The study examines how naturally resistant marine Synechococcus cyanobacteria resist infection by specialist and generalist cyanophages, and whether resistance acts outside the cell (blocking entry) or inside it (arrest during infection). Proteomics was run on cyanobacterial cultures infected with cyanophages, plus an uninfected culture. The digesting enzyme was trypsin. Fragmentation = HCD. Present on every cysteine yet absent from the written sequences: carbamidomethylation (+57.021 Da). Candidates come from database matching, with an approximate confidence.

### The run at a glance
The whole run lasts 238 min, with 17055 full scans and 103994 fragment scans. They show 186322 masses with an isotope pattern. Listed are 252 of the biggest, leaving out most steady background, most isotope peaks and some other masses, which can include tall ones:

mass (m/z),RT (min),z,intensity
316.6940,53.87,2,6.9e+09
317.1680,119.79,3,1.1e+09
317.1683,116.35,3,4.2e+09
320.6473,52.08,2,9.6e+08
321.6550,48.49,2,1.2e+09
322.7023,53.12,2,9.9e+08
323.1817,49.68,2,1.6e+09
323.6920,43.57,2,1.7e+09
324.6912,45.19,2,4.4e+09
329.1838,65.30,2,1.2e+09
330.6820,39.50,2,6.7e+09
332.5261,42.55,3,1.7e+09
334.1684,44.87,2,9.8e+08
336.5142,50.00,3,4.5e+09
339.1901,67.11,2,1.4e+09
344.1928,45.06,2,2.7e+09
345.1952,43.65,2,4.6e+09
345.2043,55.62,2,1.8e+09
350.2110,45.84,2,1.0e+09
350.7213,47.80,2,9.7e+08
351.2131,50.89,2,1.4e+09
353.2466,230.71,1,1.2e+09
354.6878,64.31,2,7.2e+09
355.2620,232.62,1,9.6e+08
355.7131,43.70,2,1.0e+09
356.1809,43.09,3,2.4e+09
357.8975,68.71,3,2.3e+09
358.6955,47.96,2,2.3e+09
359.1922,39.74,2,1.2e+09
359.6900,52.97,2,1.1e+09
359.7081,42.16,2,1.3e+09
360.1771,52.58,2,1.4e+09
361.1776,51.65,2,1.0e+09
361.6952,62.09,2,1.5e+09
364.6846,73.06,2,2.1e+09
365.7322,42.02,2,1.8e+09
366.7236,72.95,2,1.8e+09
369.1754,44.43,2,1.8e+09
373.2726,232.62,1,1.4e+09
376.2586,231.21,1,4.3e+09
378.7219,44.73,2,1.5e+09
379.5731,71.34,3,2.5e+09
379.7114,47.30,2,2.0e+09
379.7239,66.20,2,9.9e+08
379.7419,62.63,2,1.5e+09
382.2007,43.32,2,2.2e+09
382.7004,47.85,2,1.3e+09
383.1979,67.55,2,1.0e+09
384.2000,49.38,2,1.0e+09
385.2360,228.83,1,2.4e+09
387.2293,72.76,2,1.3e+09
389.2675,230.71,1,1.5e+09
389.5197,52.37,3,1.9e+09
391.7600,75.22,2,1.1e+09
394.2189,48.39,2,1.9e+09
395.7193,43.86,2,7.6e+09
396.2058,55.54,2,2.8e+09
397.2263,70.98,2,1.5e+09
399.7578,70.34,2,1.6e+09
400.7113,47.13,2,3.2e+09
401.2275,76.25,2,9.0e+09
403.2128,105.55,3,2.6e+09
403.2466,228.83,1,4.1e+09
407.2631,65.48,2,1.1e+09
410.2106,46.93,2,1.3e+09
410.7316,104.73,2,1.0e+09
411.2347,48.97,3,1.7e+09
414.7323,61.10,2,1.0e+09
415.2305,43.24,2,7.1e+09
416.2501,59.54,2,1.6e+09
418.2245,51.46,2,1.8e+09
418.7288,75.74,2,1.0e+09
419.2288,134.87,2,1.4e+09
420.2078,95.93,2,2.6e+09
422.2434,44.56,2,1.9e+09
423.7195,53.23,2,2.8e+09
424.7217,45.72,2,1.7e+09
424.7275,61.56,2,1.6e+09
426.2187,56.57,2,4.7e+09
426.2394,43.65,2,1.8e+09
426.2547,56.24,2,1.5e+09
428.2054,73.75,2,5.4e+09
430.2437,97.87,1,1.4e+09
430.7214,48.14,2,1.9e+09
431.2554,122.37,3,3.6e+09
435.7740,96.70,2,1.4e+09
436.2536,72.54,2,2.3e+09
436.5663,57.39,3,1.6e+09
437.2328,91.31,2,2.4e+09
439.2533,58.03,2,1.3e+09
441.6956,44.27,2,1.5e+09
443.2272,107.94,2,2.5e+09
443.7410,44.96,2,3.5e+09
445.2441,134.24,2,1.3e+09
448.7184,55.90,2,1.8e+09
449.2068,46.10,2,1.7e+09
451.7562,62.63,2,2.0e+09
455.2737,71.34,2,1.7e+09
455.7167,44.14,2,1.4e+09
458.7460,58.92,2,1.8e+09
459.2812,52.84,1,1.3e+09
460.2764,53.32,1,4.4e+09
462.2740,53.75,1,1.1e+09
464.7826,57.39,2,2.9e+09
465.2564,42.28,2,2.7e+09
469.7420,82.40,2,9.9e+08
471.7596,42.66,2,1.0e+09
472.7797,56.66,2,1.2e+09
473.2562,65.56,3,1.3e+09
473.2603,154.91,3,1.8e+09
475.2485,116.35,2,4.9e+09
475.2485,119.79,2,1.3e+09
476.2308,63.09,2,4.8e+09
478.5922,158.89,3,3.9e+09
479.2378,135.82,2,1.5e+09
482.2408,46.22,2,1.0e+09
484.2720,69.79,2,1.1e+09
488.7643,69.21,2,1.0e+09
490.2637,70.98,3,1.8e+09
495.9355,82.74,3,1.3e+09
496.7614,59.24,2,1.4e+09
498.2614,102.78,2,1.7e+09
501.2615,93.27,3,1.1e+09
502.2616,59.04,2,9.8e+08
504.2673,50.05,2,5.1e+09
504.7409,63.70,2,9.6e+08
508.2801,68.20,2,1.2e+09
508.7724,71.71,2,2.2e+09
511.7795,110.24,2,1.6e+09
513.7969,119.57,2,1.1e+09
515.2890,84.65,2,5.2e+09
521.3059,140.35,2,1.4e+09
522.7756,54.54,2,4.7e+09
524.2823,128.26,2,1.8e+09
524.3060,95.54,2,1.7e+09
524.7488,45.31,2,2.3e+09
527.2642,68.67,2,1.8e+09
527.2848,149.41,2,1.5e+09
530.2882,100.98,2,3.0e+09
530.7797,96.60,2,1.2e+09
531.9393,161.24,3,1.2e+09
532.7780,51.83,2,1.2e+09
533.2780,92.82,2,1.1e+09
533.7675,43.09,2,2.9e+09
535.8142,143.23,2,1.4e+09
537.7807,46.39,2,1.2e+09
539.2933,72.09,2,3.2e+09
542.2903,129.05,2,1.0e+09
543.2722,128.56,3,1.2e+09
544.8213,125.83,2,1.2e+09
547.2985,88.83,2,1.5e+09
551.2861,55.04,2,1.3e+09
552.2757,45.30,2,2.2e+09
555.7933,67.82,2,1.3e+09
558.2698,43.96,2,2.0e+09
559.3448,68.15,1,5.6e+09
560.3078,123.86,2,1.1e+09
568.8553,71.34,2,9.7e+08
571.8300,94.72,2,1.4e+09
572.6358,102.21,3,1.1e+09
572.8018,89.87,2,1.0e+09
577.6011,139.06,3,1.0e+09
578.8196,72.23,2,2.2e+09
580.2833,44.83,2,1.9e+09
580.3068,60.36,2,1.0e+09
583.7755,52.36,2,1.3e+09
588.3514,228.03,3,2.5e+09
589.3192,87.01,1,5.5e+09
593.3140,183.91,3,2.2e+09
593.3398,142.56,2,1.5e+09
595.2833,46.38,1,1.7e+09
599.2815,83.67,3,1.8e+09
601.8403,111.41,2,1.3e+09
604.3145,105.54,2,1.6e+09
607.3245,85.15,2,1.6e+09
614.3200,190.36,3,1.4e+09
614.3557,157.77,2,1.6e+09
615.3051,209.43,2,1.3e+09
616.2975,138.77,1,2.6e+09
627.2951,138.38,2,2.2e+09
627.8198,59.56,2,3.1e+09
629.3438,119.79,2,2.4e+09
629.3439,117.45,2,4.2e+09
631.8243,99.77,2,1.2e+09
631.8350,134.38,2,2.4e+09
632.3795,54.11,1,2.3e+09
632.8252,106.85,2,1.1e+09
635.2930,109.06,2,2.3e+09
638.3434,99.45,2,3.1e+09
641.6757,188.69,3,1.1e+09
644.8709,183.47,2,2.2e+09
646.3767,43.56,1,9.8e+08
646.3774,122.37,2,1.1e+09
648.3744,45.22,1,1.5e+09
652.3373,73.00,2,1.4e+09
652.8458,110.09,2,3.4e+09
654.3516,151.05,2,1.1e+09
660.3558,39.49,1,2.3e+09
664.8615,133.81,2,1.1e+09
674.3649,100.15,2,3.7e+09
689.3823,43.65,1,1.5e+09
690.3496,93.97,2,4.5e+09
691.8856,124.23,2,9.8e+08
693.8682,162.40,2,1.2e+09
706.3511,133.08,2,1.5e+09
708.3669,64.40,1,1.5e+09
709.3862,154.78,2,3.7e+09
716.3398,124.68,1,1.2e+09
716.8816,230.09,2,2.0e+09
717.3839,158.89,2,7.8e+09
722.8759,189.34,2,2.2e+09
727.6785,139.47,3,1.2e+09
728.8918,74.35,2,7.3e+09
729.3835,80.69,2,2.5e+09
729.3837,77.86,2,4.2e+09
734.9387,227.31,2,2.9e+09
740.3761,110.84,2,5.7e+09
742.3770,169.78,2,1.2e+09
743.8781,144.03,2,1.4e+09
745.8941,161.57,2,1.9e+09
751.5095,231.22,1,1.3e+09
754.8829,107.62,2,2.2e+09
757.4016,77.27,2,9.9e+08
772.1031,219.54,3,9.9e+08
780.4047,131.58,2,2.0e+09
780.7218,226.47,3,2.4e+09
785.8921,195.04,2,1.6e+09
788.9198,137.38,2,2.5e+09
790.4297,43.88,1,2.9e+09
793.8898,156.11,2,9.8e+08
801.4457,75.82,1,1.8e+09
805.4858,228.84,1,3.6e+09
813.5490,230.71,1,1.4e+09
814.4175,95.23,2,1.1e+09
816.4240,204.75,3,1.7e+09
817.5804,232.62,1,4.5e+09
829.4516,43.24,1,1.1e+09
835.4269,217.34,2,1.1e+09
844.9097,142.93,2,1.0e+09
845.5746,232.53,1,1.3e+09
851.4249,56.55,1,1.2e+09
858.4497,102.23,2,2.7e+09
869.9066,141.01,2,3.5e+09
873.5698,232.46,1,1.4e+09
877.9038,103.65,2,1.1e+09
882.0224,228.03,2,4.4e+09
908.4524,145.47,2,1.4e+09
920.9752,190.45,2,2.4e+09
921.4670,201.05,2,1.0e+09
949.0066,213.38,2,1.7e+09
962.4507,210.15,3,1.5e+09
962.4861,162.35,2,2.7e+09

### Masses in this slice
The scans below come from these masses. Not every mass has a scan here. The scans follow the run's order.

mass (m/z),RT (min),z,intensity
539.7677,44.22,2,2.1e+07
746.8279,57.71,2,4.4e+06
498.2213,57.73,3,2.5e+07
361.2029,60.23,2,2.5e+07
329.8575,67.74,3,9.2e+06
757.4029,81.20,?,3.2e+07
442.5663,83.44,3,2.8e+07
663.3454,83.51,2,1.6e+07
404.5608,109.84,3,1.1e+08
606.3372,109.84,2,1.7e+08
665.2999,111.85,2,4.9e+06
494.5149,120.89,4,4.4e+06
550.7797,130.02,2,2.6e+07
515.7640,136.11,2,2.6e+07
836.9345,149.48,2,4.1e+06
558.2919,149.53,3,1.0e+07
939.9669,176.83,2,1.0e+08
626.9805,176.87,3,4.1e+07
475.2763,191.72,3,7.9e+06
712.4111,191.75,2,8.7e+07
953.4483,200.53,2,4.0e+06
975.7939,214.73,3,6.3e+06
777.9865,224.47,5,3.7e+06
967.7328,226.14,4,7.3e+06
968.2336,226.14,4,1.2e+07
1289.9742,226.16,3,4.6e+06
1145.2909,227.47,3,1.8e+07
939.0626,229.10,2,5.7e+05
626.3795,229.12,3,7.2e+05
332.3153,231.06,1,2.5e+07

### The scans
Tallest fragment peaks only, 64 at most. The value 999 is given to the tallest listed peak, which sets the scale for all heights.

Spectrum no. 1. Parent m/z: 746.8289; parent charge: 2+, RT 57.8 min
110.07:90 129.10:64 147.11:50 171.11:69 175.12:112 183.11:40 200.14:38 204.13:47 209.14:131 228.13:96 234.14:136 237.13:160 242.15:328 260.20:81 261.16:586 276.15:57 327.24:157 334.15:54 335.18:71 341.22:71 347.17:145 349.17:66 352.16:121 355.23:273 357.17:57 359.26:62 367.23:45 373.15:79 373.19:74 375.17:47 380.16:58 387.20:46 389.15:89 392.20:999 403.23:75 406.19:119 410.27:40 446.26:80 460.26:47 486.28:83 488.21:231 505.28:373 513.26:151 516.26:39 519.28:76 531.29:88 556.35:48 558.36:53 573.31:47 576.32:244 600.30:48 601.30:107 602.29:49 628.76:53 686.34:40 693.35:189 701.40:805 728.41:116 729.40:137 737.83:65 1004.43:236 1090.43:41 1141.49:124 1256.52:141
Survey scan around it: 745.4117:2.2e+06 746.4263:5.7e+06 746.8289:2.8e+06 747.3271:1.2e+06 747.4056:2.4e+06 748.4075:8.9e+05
Proposed peptide: HVDHPEEMDVER, very likely
Fragment ions: H immonium = 110.07, y1 = 175.12, a2 = 209.14, b2 = 237.13, b3-H2O = 334.15, b3 = 352.16, y3 = 403.23, y10²⁺ = 628.76, parent-H2O²⁺ = 737.83, y8 = 1004.43, b9 = 1090.43, y9 = 1141.49, y10 = 1256.52

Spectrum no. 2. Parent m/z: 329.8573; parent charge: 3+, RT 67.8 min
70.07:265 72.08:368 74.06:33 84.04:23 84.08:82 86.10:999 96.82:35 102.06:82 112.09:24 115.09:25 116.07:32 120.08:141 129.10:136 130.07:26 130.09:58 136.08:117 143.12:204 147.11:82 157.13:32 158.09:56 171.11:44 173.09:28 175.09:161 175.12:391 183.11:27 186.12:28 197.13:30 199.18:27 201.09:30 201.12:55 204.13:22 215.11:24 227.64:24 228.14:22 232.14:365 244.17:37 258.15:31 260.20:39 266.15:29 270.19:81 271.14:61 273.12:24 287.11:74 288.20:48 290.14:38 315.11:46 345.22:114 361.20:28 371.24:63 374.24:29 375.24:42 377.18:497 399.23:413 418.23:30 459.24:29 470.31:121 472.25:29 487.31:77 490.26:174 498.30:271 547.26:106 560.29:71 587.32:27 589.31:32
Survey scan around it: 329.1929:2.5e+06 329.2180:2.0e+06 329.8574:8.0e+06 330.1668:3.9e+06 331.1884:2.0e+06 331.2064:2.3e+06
Proposed peptide: RLEVLSDR, near certain
Fragment ions: V immonium = 72.08, E-H2O immonium = 84.04, L/I immonium = 86.10, E immonium = 102.06, R-NH3 immonium = 112.09, y1-NH3 = 158.09, y1 = 175.12, internal LS-H2O = 183.11, internal LS = 201.12, b2 = 270.19, y2-NH3 = 273.12, y2 = 290.14, a3 = 371.24, y3 = 377.18, b3 = 399.23, a4 = 470.31, y4-H2O = 472.25, y4 = 490.26, b4 = 498.30

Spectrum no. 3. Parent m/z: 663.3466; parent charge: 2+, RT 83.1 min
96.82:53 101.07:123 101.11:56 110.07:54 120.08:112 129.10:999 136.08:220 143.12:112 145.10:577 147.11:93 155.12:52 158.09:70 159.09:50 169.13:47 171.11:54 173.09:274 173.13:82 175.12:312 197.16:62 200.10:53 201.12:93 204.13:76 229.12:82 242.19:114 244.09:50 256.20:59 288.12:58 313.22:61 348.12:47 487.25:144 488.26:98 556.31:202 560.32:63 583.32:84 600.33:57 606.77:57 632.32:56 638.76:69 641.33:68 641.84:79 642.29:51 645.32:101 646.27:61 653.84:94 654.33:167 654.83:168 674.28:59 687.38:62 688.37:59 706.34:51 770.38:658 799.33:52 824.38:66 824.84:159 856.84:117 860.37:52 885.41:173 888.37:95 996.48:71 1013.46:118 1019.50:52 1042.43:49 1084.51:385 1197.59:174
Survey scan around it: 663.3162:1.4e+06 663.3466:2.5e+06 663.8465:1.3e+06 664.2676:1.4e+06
Proposed peptide: KLAQDPTFYSR, near certain
Fragment ions: Q immonium = 101.07, a1 = 101.11, F immonium = 120.08, Y immonium = 136.08, y1-NH3 = 158.09, y1 = 175.12, b2 = 242.19, b3 = 313.22, b5 = 556.31, parent-NH3²⁺ = 654.83, y6 = 770.38, y7 = 885.41, y8 = 1013.46, y9 = 1084.51, y10 = 1197.59

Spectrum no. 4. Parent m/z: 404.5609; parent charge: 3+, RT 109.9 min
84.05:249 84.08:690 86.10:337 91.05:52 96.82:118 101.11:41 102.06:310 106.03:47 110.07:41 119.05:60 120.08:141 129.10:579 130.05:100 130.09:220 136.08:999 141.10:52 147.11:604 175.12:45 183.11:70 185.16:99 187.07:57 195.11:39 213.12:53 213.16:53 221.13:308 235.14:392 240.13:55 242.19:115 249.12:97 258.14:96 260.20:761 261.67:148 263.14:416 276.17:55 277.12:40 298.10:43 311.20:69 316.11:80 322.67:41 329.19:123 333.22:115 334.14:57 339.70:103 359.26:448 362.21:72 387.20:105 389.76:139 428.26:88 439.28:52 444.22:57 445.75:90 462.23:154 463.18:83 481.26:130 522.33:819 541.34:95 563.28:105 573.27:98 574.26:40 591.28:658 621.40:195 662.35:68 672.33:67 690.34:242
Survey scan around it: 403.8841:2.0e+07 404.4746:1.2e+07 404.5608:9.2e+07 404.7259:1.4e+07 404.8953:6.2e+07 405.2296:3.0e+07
Proposed peptide: KFEGEVYVLK, near certain
Fragment ions: E-H2O immonium = 84.05, K-NH3 immonium = 84.08, L/I immonium = 86.10, a1 = 101.11, E immonium = 102.06, F immonium = 120.08, y1-H2O = 129.10, y1-NH3 = 130.09, Y immonium = 136.08, y1 = 147.11, internal VL-CO = 185.16, internal EG = 187.07, internal VL = 213.16, internal VY-CO = 235.14, y2-H2O = 242.19, internal FE-CO = 249.12, y2 = 260.20, y4²⁺ = 261.67, internal VY = 263.14, b2 = 276.17, internal FE = 277.12, internal EGE-H2O = 298.10, y5²⁺ = 311.20, internal EGE = 316.11, internal FEG = 334.14, y3 = 359.26, internal VYV = 362.21, b3-H2O = 387.20, b4-H2O = 444.22, b4 = 462.23, internal FEGE = 463.18, y4 = 522.33, a5 = 563.28, b5-H2O = 573.27, b5 = 591.28, y5 = 621.40, a6 = 662.35, b6-H2O = 672.33, b6 = 690.34

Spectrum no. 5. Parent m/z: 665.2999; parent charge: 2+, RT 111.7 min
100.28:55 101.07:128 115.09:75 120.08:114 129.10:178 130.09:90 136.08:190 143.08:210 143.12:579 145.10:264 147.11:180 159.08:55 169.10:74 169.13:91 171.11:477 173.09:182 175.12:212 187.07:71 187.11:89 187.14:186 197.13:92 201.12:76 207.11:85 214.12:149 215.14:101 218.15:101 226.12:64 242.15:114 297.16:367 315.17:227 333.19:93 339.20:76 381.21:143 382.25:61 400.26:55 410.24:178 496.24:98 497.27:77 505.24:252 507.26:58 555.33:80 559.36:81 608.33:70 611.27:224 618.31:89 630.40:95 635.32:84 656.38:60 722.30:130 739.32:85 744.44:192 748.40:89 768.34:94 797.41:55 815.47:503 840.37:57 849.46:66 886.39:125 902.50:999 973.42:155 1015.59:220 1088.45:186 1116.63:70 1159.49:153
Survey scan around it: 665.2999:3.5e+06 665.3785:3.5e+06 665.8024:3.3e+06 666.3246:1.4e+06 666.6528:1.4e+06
Proposed peptide: none found
Some peaks fit a peptide that may have been co-isolated: AAATISANASAIIR, 2+, precursor 665.38. Ions: b2 = 143.08, y1 = 175.12, b3 = 214.12, b4 = 315.17, y5 = 559.36, y6 = 630.40, y7 = 744.44, y8 = 815.47, y9 = 902.50, y10 = 1015.59

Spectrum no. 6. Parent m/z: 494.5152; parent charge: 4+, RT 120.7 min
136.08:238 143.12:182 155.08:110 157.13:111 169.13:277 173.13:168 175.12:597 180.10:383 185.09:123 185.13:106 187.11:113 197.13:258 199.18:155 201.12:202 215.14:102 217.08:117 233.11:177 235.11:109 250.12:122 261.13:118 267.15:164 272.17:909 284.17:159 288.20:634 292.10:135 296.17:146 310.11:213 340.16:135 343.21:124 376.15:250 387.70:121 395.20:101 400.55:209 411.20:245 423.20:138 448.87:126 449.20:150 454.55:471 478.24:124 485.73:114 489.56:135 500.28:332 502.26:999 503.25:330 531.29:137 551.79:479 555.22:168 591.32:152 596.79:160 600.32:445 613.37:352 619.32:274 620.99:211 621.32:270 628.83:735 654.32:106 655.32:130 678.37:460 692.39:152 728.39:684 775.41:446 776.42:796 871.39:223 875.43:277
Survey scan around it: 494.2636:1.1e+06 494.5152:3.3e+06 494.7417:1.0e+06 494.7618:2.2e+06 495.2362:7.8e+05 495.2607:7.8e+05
Proposed peptide: LGDHPVVGPVGMQELNRR as its M+1 isotope, very likely
Fragment ions: a2 = 143.12, y1 = 175.12, internal GDH = 310.11, a4 = 395.20, y10³⁺ = 400.55, b4 = 423.20, y8²⁺ = 502.26, y9²⁺ = 551.79, a6 = 591.32, y10²⁺ = 600.32, b6 = 619.32, y17³⁺ = 620.99, y17³⁺ M+1 = 621.32, y11²⁺ = 628.83, y12²⁺ = 678.37, b8 = 775.41, y14²⁺ = 776.42

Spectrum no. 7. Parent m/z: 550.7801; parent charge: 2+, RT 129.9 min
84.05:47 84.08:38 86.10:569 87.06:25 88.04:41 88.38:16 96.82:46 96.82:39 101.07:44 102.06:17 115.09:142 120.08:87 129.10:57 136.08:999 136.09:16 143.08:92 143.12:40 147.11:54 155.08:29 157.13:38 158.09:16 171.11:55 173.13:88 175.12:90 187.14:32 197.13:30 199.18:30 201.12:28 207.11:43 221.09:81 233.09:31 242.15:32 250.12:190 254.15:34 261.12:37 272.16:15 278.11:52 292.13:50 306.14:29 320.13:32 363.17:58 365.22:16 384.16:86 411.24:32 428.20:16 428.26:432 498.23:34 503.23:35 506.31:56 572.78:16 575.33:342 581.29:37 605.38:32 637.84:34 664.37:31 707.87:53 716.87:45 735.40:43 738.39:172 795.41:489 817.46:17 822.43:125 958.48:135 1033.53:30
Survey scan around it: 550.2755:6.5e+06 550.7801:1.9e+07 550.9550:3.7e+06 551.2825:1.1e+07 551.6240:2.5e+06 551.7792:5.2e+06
Proposed peptide: AAYGYFPVGR, near certain
Fragment ions: a2 = 115.09, F immonium = 120.08, Y immonium = 136.08, b2 = 143.08, y1-NH3 = 158.09, y1 = 175.12, internal PV = 197.13, internal YG = 221.09, internal PVG = 254.15, internal AYG = 292.13, b3 = 306.14, b4 = 363.17, internal YGY = 384.16, y4-NH3 = 411.24, y4 = 428.26, y5 = 575.33, y6 = 738.39, y7 = 795.41, y8 = 958.48

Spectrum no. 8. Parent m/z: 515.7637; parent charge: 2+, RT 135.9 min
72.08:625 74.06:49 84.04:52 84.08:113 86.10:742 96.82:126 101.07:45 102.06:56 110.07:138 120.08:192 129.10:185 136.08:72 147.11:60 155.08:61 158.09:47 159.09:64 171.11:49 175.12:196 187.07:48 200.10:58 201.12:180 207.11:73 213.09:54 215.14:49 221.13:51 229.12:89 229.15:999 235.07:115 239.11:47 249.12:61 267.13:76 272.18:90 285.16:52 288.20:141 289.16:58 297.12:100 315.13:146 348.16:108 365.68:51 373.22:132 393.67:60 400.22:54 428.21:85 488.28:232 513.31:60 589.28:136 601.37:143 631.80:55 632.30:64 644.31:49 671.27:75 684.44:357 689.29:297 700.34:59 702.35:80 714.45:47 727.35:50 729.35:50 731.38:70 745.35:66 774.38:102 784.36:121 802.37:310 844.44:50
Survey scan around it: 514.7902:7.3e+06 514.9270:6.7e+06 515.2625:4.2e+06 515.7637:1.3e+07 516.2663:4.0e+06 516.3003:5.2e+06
Proposed peptide: SFTHTDLPL, very likely
Fragment ions: T immonium = 74.06, L/I immonium = 86.10, H immonium = 110.07, F immonium = 120.08, a2 = 207.11, y2 = 229.15, b6-H2O = 671.27, b6 = 689.29, a7 = 774.38, b7-H2O = 784.36, b7 = 802.37

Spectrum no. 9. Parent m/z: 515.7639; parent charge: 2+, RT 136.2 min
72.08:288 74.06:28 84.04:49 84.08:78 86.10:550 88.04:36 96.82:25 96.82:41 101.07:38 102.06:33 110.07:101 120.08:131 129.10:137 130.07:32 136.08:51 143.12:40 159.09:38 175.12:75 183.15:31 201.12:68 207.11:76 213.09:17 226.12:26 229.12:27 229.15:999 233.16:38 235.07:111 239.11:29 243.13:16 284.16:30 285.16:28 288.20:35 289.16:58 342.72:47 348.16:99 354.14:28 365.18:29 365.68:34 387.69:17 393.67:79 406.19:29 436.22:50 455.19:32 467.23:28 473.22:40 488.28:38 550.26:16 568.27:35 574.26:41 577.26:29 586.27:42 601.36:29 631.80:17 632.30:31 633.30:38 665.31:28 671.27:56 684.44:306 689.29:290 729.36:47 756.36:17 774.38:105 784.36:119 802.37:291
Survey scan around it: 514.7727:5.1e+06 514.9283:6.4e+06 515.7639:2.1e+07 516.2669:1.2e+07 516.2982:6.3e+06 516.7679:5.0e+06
Same precursor as scan 8 and at about the same time. Shared peaks include scan 8's b6, b7 and y2.
Proposed peptide: SFTHTDLPL, very likely
Fragment ions: T immonium = 74.06, L/I immonium = 86.10, D immonium = 88.04, H immonium = 110.07, F immonium = 120.08, internal DL-CO = 201.12, a2 = 207.11, internal DL = 229.12, y2 = 229.15, internal TH = 239.11, internal HTD = 354.14, internal THTD = 455.19, internal HTDL = 467.23, b4 = 473.22, b5 = 574.26, b6-H2O = 671.27, b6 = 689.29, a7 = 774.38, b7-H2O = 784.36, b7 = 802.37

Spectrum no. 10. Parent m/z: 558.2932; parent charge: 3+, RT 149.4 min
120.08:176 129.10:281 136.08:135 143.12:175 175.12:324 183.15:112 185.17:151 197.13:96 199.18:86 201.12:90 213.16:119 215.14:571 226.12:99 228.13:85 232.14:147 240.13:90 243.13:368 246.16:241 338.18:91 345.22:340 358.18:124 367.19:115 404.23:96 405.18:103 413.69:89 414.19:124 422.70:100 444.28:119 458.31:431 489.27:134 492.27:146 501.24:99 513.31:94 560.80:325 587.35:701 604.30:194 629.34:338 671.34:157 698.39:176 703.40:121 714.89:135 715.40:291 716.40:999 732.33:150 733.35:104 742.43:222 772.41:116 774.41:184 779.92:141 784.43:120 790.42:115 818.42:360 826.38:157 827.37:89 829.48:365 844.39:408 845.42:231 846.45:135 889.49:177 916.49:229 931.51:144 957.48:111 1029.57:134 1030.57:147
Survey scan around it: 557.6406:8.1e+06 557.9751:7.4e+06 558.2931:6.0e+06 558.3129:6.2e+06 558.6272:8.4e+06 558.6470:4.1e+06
Proposed peptide: LSHYQSQIEELVAR, near certain
Fragment ions: Y immonium = 136.08, y1 = 175.12, b2 = 201.12, y2 = 246.16, b3 = 338.18, y3 = 345.22, b7-H2O²⁺ = 413.69, b7-NH3²⁺ = 414.19, b7²⁺ = 422.70, y4 = 458.31, y5 = 587.35, y6 = 716.40, b7-H2O = 826.38, b7-NH3 = 827.37, y7 = 829.48, b7 = 844.39, b8 = 957.48
Likely also present: LEAAEKLAAGLDNVTR, 3+, precursor 557.64. Ions: b2 = 243.13, y4 = 489.27, y5 = 604.30, y7 = 774.41, y9 = 916.49, y10 = 1029.57

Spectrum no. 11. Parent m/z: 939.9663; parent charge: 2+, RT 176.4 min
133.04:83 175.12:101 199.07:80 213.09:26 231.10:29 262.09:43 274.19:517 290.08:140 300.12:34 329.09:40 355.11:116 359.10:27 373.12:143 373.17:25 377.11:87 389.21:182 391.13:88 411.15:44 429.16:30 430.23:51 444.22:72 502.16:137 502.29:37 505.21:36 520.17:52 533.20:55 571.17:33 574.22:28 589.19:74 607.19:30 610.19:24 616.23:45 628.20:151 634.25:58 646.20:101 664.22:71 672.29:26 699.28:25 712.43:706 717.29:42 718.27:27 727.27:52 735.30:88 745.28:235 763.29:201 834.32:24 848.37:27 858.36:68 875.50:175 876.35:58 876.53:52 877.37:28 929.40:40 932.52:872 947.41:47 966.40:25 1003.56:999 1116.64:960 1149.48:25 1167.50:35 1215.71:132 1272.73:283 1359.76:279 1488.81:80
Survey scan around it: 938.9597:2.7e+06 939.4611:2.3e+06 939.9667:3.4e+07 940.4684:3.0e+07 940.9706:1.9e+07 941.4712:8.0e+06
Proposed peptide: ETCESGVIAGYPLIDVR, near certain
Fragment ions: C(cam) immonium = 133.04, y1 = 175.12, b2-H2O = 213.09, b2 = 231.10, internal TC = 262.09, y2 = 274.19, internal CE = 290.08, internal CES-H2O = 359.10, b3-H2O = 373.12, internal ESGV = 373.17, internal CES = 377.11, y3 = 389.21, b3 = 391.13, b4-H2O = 502.16, y4 = 502.29, b4 = 520.17, b5-H2O = 589.19, b6 = 664.22, y6 = 712.43, a7 = 735.30, b7-H2O = 745.28, b7 = 763.29, b8-H2O = 858.36, y7 = 875.50, b9-H2O = 929.40, y8 = 932.52, b9 = 947.41, y9 = 1003.56, y10 = 1116.64, b11-H2O = 1149.48, b11 = 1167.50, y11 = 1215.71, y12 = 1272.73, y13 = 1359.76, y14 = 1488.81

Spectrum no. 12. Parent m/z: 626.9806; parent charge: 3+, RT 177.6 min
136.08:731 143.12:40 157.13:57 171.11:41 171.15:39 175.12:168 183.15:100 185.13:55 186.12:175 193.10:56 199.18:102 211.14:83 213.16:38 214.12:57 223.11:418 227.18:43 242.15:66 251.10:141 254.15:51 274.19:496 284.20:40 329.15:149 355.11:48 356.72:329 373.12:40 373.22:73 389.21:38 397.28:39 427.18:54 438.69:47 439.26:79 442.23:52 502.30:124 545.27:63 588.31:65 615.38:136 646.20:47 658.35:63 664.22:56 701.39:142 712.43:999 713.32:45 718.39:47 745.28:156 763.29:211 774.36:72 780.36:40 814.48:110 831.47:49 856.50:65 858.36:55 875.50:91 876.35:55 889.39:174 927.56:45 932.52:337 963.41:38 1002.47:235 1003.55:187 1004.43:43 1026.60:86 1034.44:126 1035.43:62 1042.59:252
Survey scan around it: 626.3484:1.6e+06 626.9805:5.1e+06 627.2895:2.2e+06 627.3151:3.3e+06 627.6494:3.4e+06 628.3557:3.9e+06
Same neutral mass as scan 11, in a different charge state. The peaks in common include scan 11's y1, y2, y3, y4, y6, y7, y8 and y9.
Proposed peptide: ETCESGVIAGYPLIDVR, near certain
Fragment ions: Y immonium = 136.08, internal IA-CO = 157.13, y1 = 175.12, internal PL-CO = 183.15, internal IA = 185.13, internal LI-CO = 199.18, internal PL = 211.14, internal VI = 213.16, internal LI = 227.18, internal IAG = 242.15, y2 = 274.19, internal VIA = 284.20, y6²⁺ = 356.72, b3-H2O = 373.12, y3 = 389.21, internal PLID = 439.26, y4 = 502.30, y5 = 615.38, b6 = 664.22, y6 = 712.43, b7-H2O = 745.28, b7 = 763.29, b8-H2O = 858.36, y7 = 875.50, y8 = 932.52, y9 = 1003.55, b10 = 1004.43

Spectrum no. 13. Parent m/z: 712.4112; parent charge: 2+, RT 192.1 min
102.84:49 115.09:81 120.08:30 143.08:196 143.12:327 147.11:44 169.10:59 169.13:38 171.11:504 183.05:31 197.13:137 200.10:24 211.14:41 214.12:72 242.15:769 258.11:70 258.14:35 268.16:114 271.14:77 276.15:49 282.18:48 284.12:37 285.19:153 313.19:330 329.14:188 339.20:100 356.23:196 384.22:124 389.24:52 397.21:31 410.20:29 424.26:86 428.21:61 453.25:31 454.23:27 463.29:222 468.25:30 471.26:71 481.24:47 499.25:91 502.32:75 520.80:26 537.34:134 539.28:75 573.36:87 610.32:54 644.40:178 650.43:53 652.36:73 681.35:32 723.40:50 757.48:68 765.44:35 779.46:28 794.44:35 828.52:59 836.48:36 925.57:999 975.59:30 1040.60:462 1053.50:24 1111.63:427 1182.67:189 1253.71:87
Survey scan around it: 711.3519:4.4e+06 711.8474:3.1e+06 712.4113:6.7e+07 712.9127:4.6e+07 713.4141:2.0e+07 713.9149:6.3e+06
Proposed peptide: GLAAADPAIAALIEK, near certain
Fragment ions: internal AA-CO = 115.09, internal AA = 143.08, a2 = 143.12, y1 = 147.11, internal PA = 169.10, b2 = 171.11, internal AAA = 214.12, b3 = 242.15, internal AAD = 258.11, y2-H2O = 258.14, y2 = 276.15, internal PAI = 282.18, internal ADP = 284.12, a4 = 285.19, b4 = 313.19, internal AAAD = 329.14, a5 = 356.23, b5 = 384.22, y3 = 389.24, internal DPAI = 397.21, internal PAIAA = 424.26, y9²⁺ = 463.29, a6 = 471.26, b6-H2O = 481.24, b6 = 499.25, y4 = 502.32, y10²⁺ = 520.80, internal PAIAAL = 537.34, y5 = 573.36, y6 = 644.40, y7 = 757.48, y8 = 828.52, y9 = 925.57, y10 = 1040.60, y11 = 1111.63, y12 = 1182.67, y13 = 1253.71

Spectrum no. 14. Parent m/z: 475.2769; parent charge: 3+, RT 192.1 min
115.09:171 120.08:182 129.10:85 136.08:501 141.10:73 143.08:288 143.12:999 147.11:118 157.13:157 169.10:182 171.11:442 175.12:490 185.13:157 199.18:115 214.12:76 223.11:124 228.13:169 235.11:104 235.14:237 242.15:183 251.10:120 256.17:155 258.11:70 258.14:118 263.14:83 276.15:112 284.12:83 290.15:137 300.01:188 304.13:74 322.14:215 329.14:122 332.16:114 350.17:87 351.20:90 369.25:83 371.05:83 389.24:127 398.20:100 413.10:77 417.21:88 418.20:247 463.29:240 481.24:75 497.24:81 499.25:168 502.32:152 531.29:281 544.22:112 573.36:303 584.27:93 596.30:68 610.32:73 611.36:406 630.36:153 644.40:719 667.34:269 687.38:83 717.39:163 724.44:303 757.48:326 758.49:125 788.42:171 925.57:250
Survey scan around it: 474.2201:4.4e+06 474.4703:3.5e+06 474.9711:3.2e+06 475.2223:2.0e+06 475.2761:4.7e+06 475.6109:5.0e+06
The same neutral mass as scan 13, at another charge and at about the same time. Shared peaks include scan 13's y2, y3, y4, y5, y6, y7, y9 and y9²⁺.
Proposed peptide: GLAAADPAIAALIEK, near certain
Fragment ions: y1-H2O = 129.10, a2 = 143.12, y1 = 147.11, b2 = 171.11, internal AAA = 214.12, b3 = 242.15, internal LAA = 256.17, internal AAD = 258.11, y2-H2O = 258.14, y2 = 276.15, internal ADP = 284.12, internal AAAD = 329.14, internal IAAL = 369.25, y3 = 389.24, y9²⁺ = 463.29, b6-H2O = 481.24, b6 = 499.25, y4 = 502.32, y5 = 573.36, b7 = 596.30, y6 = 644.40, b8 = 667.34, y7 = 757.48, y9 = 925.57

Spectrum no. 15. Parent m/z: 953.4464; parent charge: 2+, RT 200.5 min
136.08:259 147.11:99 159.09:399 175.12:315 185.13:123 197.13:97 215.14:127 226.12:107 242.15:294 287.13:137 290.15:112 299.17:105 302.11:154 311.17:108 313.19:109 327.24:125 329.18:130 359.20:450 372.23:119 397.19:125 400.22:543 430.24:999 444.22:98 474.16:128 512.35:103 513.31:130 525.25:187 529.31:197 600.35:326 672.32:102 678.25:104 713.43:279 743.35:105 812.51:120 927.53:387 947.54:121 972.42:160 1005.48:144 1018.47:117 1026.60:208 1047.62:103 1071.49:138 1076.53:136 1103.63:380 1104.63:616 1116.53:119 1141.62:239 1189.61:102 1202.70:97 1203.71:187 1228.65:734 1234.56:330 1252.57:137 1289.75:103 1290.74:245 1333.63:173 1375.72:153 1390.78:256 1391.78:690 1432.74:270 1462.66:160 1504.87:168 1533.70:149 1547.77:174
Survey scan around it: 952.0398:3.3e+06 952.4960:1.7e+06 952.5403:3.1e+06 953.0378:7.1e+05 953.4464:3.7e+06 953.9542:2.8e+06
Proposed peptide: GDWDGFSDVDVLAVAPSR, very likely
Fragment ions: W immonium = 159.09, y1 = 175.12, internal AVA = 242.15, y3 = 359.20, y4 = 430.24, b4 = 474.16, y5 = 529.31, y6 = 600.35, b6 = 678.25, y7 = 713.43, y8 = 812.51, y9 = 927.53, y10 = 1026.60, y11 = 1141.62, y12 = 1228.65, y13 = 1375.72, y14 = 1432.74, y15 = 1547.77
Likely also present: LTNAITSVGVAELSTSVLK, 2+, precursor 952.04. Ions: y1 = 147.11, b2 = 215.14, b3 = 329.18, b4 = 400.22, b5 = 513.31, y9 = 947.54, y11 = 1103.63, y12 = 1202.70, y14 = 1390.78

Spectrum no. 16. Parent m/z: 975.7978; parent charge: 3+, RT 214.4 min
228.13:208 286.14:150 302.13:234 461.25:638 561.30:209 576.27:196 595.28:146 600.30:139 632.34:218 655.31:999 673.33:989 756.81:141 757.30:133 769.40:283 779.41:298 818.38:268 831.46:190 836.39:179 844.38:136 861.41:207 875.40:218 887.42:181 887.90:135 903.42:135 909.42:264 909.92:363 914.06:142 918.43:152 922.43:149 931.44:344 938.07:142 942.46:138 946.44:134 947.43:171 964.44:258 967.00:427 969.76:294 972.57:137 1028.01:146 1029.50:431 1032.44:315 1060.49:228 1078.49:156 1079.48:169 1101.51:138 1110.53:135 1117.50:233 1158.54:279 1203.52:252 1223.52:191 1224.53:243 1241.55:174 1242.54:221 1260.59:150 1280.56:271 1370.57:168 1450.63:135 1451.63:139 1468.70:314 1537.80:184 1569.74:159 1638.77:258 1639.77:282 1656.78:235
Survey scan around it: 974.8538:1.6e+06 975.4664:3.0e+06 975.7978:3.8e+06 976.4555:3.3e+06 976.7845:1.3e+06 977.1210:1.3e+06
Proposed peptide: YPDSLPEGAPTDHFGRLQSSDALSHAR as its M+1 isotope, long shot; or YPDSLPEGAPTDHFGRLQ(deam)SSDALSHAR, long shot
Fragment ions for the leading candidate: b5 = 576.27, b6-H2O = 655.31, b6 = 673.33, y7 = 769.40, b17-H2O²⁺ = 918.43, b20²⁺ = 1078.49, b11-H2O = 1110.53

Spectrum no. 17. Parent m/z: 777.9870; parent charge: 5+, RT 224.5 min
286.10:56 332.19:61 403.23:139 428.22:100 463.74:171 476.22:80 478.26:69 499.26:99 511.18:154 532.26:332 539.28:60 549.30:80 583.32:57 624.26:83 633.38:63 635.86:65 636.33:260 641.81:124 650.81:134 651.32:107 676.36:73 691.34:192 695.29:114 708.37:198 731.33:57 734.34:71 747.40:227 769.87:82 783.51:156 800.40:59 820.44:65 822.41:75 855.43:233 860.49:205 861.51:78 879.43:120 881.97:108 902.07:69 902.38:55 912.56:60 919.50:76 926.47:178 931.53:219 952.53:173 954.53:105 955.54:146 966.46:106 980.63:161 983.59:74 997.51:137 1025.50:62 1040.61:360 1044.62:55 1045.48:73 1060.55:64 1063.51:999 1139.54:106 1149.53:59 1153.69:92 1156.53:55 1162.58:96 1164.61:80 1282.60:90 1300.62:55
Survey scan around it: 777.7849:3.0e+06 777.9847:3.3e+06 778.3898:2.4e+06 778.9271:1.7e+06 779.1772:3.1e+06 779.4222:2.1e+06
Proposed peptide: HLSLAEGFAASDTVLSSSSLVSSVATGM(ox)VPSGWSATTTR as its M+2 isotope, very likely
Fragment ions: b8²⁺ = 428.22, b9²⁺ = 463.74, y4 = 478.26, b10²⁺ = 499.26, y10²⁺ = 532.26, y5 = 549.30, y6 = 636.33, b13-H2O²⁺ = 641.81, b13²⁺ = 650.81, b14-H2O²⁺ = 691.34, b7 = 708.37, y14²⁺ = 734.34, y15²⁺ = 769.87, b16²⁺ = 800.40, y7 = 822.41, b8 = 855.43, y8 = 879.43, b9 = 926.47, y9 = 966.46, b10 = 997.51, y10 = 1063.51, y11 = 1162.58, b13-H2O = 1282.60, b13 = 1300.62

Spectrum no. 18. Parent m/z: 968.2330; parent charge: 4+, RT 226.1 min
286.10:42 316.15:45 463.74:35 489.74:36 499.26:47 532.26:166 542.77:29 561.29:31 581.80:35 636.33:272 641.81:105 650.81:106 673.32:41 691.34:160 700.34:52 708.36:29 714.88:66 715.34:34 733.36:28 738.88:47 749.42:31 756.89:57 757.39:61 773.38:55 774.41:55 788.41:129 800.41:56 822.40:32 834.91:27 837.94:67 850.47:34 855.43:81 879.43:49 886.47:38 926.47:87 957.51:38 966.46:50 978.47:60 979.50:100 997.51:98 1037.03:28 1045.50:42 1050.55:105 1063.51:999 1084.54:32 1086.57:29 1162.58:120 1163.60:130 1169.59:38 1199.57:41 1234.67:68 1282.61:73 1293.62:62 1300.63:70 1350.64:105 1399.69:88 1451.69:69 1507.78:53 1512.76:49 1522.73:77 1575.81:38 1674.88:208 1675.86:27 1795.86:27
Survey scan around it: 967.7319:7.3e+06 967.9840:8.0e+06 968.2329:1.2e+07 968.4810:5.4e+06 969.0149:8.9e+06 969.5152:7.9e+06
Proposed peptide: HLSLAEGFAASDTVLSSSSLVSSVATGMVPSGWSATTTR as its M+2 isotope, near certain
Fragment ions: internal DTV = 316.15, b9²⁺ = 463.74, b10²⁺ = 499.26, y10²⁺ = 532.26, b11²⁺ = 542.77, y11²⁺ = 581.80, y6 = 636.33, b13-H2O²⁺ = 641.81, b13²⁺ = 650.81, b14-H2O²⁺ = 691.34, b14²⁺ = 700.34, b7 = 708.36, b15²⁺ = 756.89, b15²⁺ M+1 = 757.39, b16²⁺ = 800.41, y7 = 822.40, b17-H2O²⁺ = 834.91, b8 = 855.43, y8 = 879.43, b9 = 926.47, y9 = 966.46, b10-H2O = 979.50, b10 = 997.51, b21²⁺ = 1037.03, y10-H2O = 1045.50, y10 = 1063.51, b11 = 1084.54, y11 = 1162.58, b12 = 1199.57, b13-H2O = 1282.61, y12 = 1293.62, y13 = 1350.64, b14 = 1399.69, y14 = 1451.69, b15 = 1512.76, y15 = 1522.73, y18 = 1795.86

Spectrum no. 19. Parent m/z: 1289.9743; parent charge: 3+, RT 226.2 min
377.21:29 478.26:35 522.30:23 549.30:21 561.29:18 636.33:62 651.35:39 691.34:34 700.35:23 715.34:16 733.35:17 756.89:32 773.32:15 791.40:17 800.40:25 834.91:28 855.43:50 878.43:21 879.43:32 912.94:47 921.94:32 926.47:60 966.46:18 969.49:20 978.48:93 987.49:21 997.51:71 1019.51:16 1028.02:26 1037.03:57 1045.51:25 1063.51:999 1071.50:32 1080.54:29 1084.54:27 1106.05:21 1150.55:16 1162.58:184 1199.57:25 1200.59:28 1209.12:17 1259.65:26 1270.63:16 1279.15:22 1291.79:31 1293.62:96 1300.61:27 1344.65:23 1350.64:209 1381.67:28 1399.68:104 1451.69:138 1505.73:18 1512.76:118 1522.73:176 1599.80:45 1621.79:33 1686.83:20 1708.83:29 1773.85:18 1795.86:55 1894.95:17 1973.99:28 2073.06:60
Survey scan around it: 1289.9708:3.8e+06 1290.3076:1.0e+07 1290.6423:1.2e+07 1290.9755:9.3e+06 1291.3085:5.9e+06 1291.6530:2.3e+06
Proposed peptide: HLSLAEGFAASDTVLSSSSLVSSVATGMVPSGWSATTTR, near certain
Fragment ions: y3 = 377.21, y4 = 478.26, b5 = 522.30, y5 = 549.30, y6 = 636.33, b6 = 651.35, b14-H2O²⁺ = 691.34, b14²⁺ = 700.35, b15²⁺ = 756.89, b16-H2O²⁺ = 791.40, b16²⁺ = 800.40, b17-H2O²⁺ = 834.91, b8 = 855.43, b18-H2O²⁺ = 878.43, y8 = 879.43, b19-H2O²⁺ = 921.94, b9 = 926.47, y9 = 966.46, b20-H2O²⁺ = 978.48, b20²⁺ = 987.49, b10 = 997.51, b21-H2O²⁺ = 1028.02, b21²⁺ = 1037.03, y10-H2O = 1045.51, y10 = 1063.51, b22²⁺ = 1080.54, b11 = 1084.54, y11 = 1162.58, b12 = 1199.57, b25²⁺ = 1209.12, b27-H2O²⁺ = 1279.15, y12 = 1293.62, b13 = 1300.61, b28-H2O²⁺ = 1344.65, y13 = 1350.64, b14-H2O = 1381.67, b14 = 1399.68, y14 = 1451.69, b15 = 1512.76, y15 = 1522.73, b16 = 1599.80, y16 = 1621.79, b17 = 1686.83, y17 = 1708.83, b18 = 1773.85, y18 = 1795.86, y19 = 1894.95, b20 = 1973.99, b21 = 2073.06

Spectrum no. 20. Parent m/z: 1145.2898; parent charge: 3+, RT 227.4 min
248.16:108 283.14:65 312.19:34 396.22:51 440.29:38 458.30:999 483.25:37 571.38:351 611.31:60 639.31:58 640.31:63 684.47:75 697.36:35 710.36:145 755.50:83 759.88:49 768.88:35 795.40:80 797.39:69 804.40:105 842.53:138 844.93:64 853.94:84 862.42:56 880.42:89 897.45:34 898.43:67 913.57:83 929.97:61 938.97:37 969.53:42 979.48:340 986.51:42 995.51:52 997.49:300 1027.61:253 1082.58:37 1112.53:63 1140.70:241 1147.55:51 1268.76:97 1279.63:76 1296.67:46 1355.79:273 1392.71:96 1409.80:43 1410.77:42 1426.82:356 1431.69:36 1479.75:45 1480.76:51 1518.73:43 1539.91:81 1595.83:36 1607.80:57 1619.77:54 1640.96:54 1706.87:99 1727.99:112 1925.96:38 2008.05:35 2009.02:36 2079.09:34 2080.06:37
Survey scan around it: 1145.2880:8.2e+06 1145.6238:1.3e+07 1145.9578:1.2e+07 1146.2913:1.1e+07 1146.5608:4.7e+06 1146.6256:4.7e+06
Proposed peptide: SVDSHLASTVPNALSGAVSTIASQLNASAILPLTK, near certain
Fragment ions: y2 = 248.16, internal PNA = 283.14, internal PLT = 312.19, internal PNAL = 396.22, y4-H2O = 440.29, y4 = 458.30, internal PNALS = 483.25, y5 = 571.38, a6 = 611.31, b6 = 639.31, b13²⁺ = 640.31, y6 = 684.47, y7 = 755.50, b16-H2O²⁺ = 759.88, b16²⁺ = 768.88, b17-H2O²⁺ = 795.40, b17²⁺ = 804.40, y8 = 842.53, b18-H2O²⁺ = 844.93, b18²⁺ = 853.94, b9-H2O = 880.42, b19²⁺ = 897.45, b9 = 898.43, y9 = 913.57, b20-H2O²⁺ = 938.97, b10-H2O = 979.48, b21-H2O²⁺ = 995.51, b10 = 997.49, y10 = 1027.61, y11 = 1140.70, y12 = 1268.76, b13 = 1279.63, b27²⁺ = 1296.67, y13 = 1355.79, b14 = 1392.71, y14-NH3 = 1409.80, y14 = 1426.82, b15 = 1479.75, b15 M+1 = 1480.76, y15 = 1539.91, b17 = 1607.80, y16 = 1640.96, b18 = 1706.87, y17 = 1727.99, b21 = 2008.05, b22 = 2079.09

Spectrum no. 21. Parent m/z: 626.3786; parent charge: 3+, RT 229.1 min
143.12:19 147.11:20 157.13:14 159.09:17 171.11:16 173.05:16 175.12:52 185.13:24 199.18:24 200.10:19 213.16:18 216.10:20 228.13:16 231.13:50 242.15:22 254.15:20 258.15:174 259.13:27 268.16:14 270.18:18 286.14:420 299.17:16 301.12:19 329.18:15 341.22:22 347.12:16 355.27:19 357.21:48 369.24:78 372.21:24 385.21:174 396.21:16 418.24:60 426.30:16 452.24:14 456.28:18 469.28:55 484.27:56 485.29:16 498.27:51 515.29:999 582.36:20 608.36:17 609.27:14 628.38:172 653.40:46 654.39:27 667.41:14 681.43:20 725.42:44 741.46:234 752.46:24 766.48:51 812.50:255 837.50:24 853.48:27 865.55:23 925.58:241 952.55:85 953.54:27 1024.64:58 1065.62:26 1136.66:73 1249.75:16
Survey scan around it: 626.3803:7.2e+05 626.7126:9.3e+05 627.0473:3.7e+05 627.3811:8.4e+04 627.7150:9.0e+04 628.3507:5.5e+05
Proposed peptide: DGLVVGLAQVLALIPGVSR, near certain
Fragment ions: internal GL-CO = 143.12, internal LA-CO = 157.13, internal GL = 171.11, b2 = 173.05, y1 = 175.12, internal LA = 185.13, internal AQ = 200.10, internal LV = 213.16, internal QV = 228.13, internal GLA = 242.15, internal PGV = 254.15, y5²⁺ = 258.15, internal IPG = 268.16, internal GLV = 270.18, b3 = 286.14, internal AQV = 299.17, internal QVL = 341.22, a4 = 357.21, b4 = 385.21, y4 = 418.24, b5 = 484.27, y5-NH3 = 498.27, y5 = 515.29, y6 = 628.38, b7 = 654.39, b8 = 725.42, y7 = 741.46, y8 = 812.50, b9 = 853.48, y9 = 925.58, b10 = 952.55, y10 = 1024.64, b11 = 1065.62, b12 = 1136.66, b13 = 1249.75

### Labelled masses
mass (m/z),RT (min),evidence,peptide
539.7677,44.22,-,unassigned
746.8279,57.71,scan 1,HVDHPEEMDVER
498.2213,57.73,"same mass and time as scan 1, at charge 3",HVDHPEEMDVER
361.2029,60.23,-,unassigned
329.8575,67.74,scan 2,RLEVLSDR
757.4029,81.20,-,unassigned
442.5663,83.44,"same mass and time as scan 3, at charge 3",KLAQDPTFYSR
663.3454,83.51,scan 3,KLAQDPTFYSR
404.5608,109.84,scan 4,KFEGEVYVLK
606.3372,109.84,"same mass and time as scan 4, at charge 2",KFEGEVYVLK
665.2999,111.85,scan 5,unassigned
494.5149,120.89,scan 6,LGDHPVVGPVGMQELNRR as its M+1 isotope
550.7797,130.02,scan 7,AAYGYFPVGR
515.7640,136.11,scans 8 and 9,SFTHTDLPL
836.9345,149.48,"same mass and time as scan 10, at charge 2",LSHYQSQIEELVAR
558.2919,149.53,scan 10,LSHYQSQIEELVAR
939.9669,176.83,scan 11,ETCESGVIAGYPLIDVR
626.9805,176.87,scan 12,ETCESGVIAGYPLIDVR
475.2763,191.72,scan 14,GLAAADPAIAALIEK
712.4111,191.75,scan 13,GLAAADPAIAALIEK
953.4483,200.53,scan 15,GDWDGFSDVDVLAVAPSR
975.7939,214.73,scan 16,YPDSLPEGAPTDHFGRLQSSDALSHAR as its M+1 isotope (only a guess)
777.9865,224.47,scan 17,HLSLAEGFAASDTVLSSSSLVSSVATGM(ox)VPSGWSATTTR as its M+2 isotope
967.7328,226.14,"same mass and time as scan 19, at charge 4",HLSLAEGFAASDTVLSSSSLVSSVATGMVPSGWSATTTR
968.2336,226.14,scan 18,HLSLAEGFAASDTVLSSSSLVSSVATGMVPSGWSATTTR as its M+2 isotope
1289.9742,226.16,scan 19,HLSLAEGFAASDTVLSSSSLVSSVATGMVPSGWSATTTR
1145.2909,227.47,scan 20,SVDSHLASTVPNALSGAVSTIASQLNASAILPLTK
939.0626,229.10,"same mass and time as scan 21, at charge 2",DGLVVGLAQVLALIPGVSR
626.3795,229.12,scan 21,DGLVVGLAQVLALIPGVSR
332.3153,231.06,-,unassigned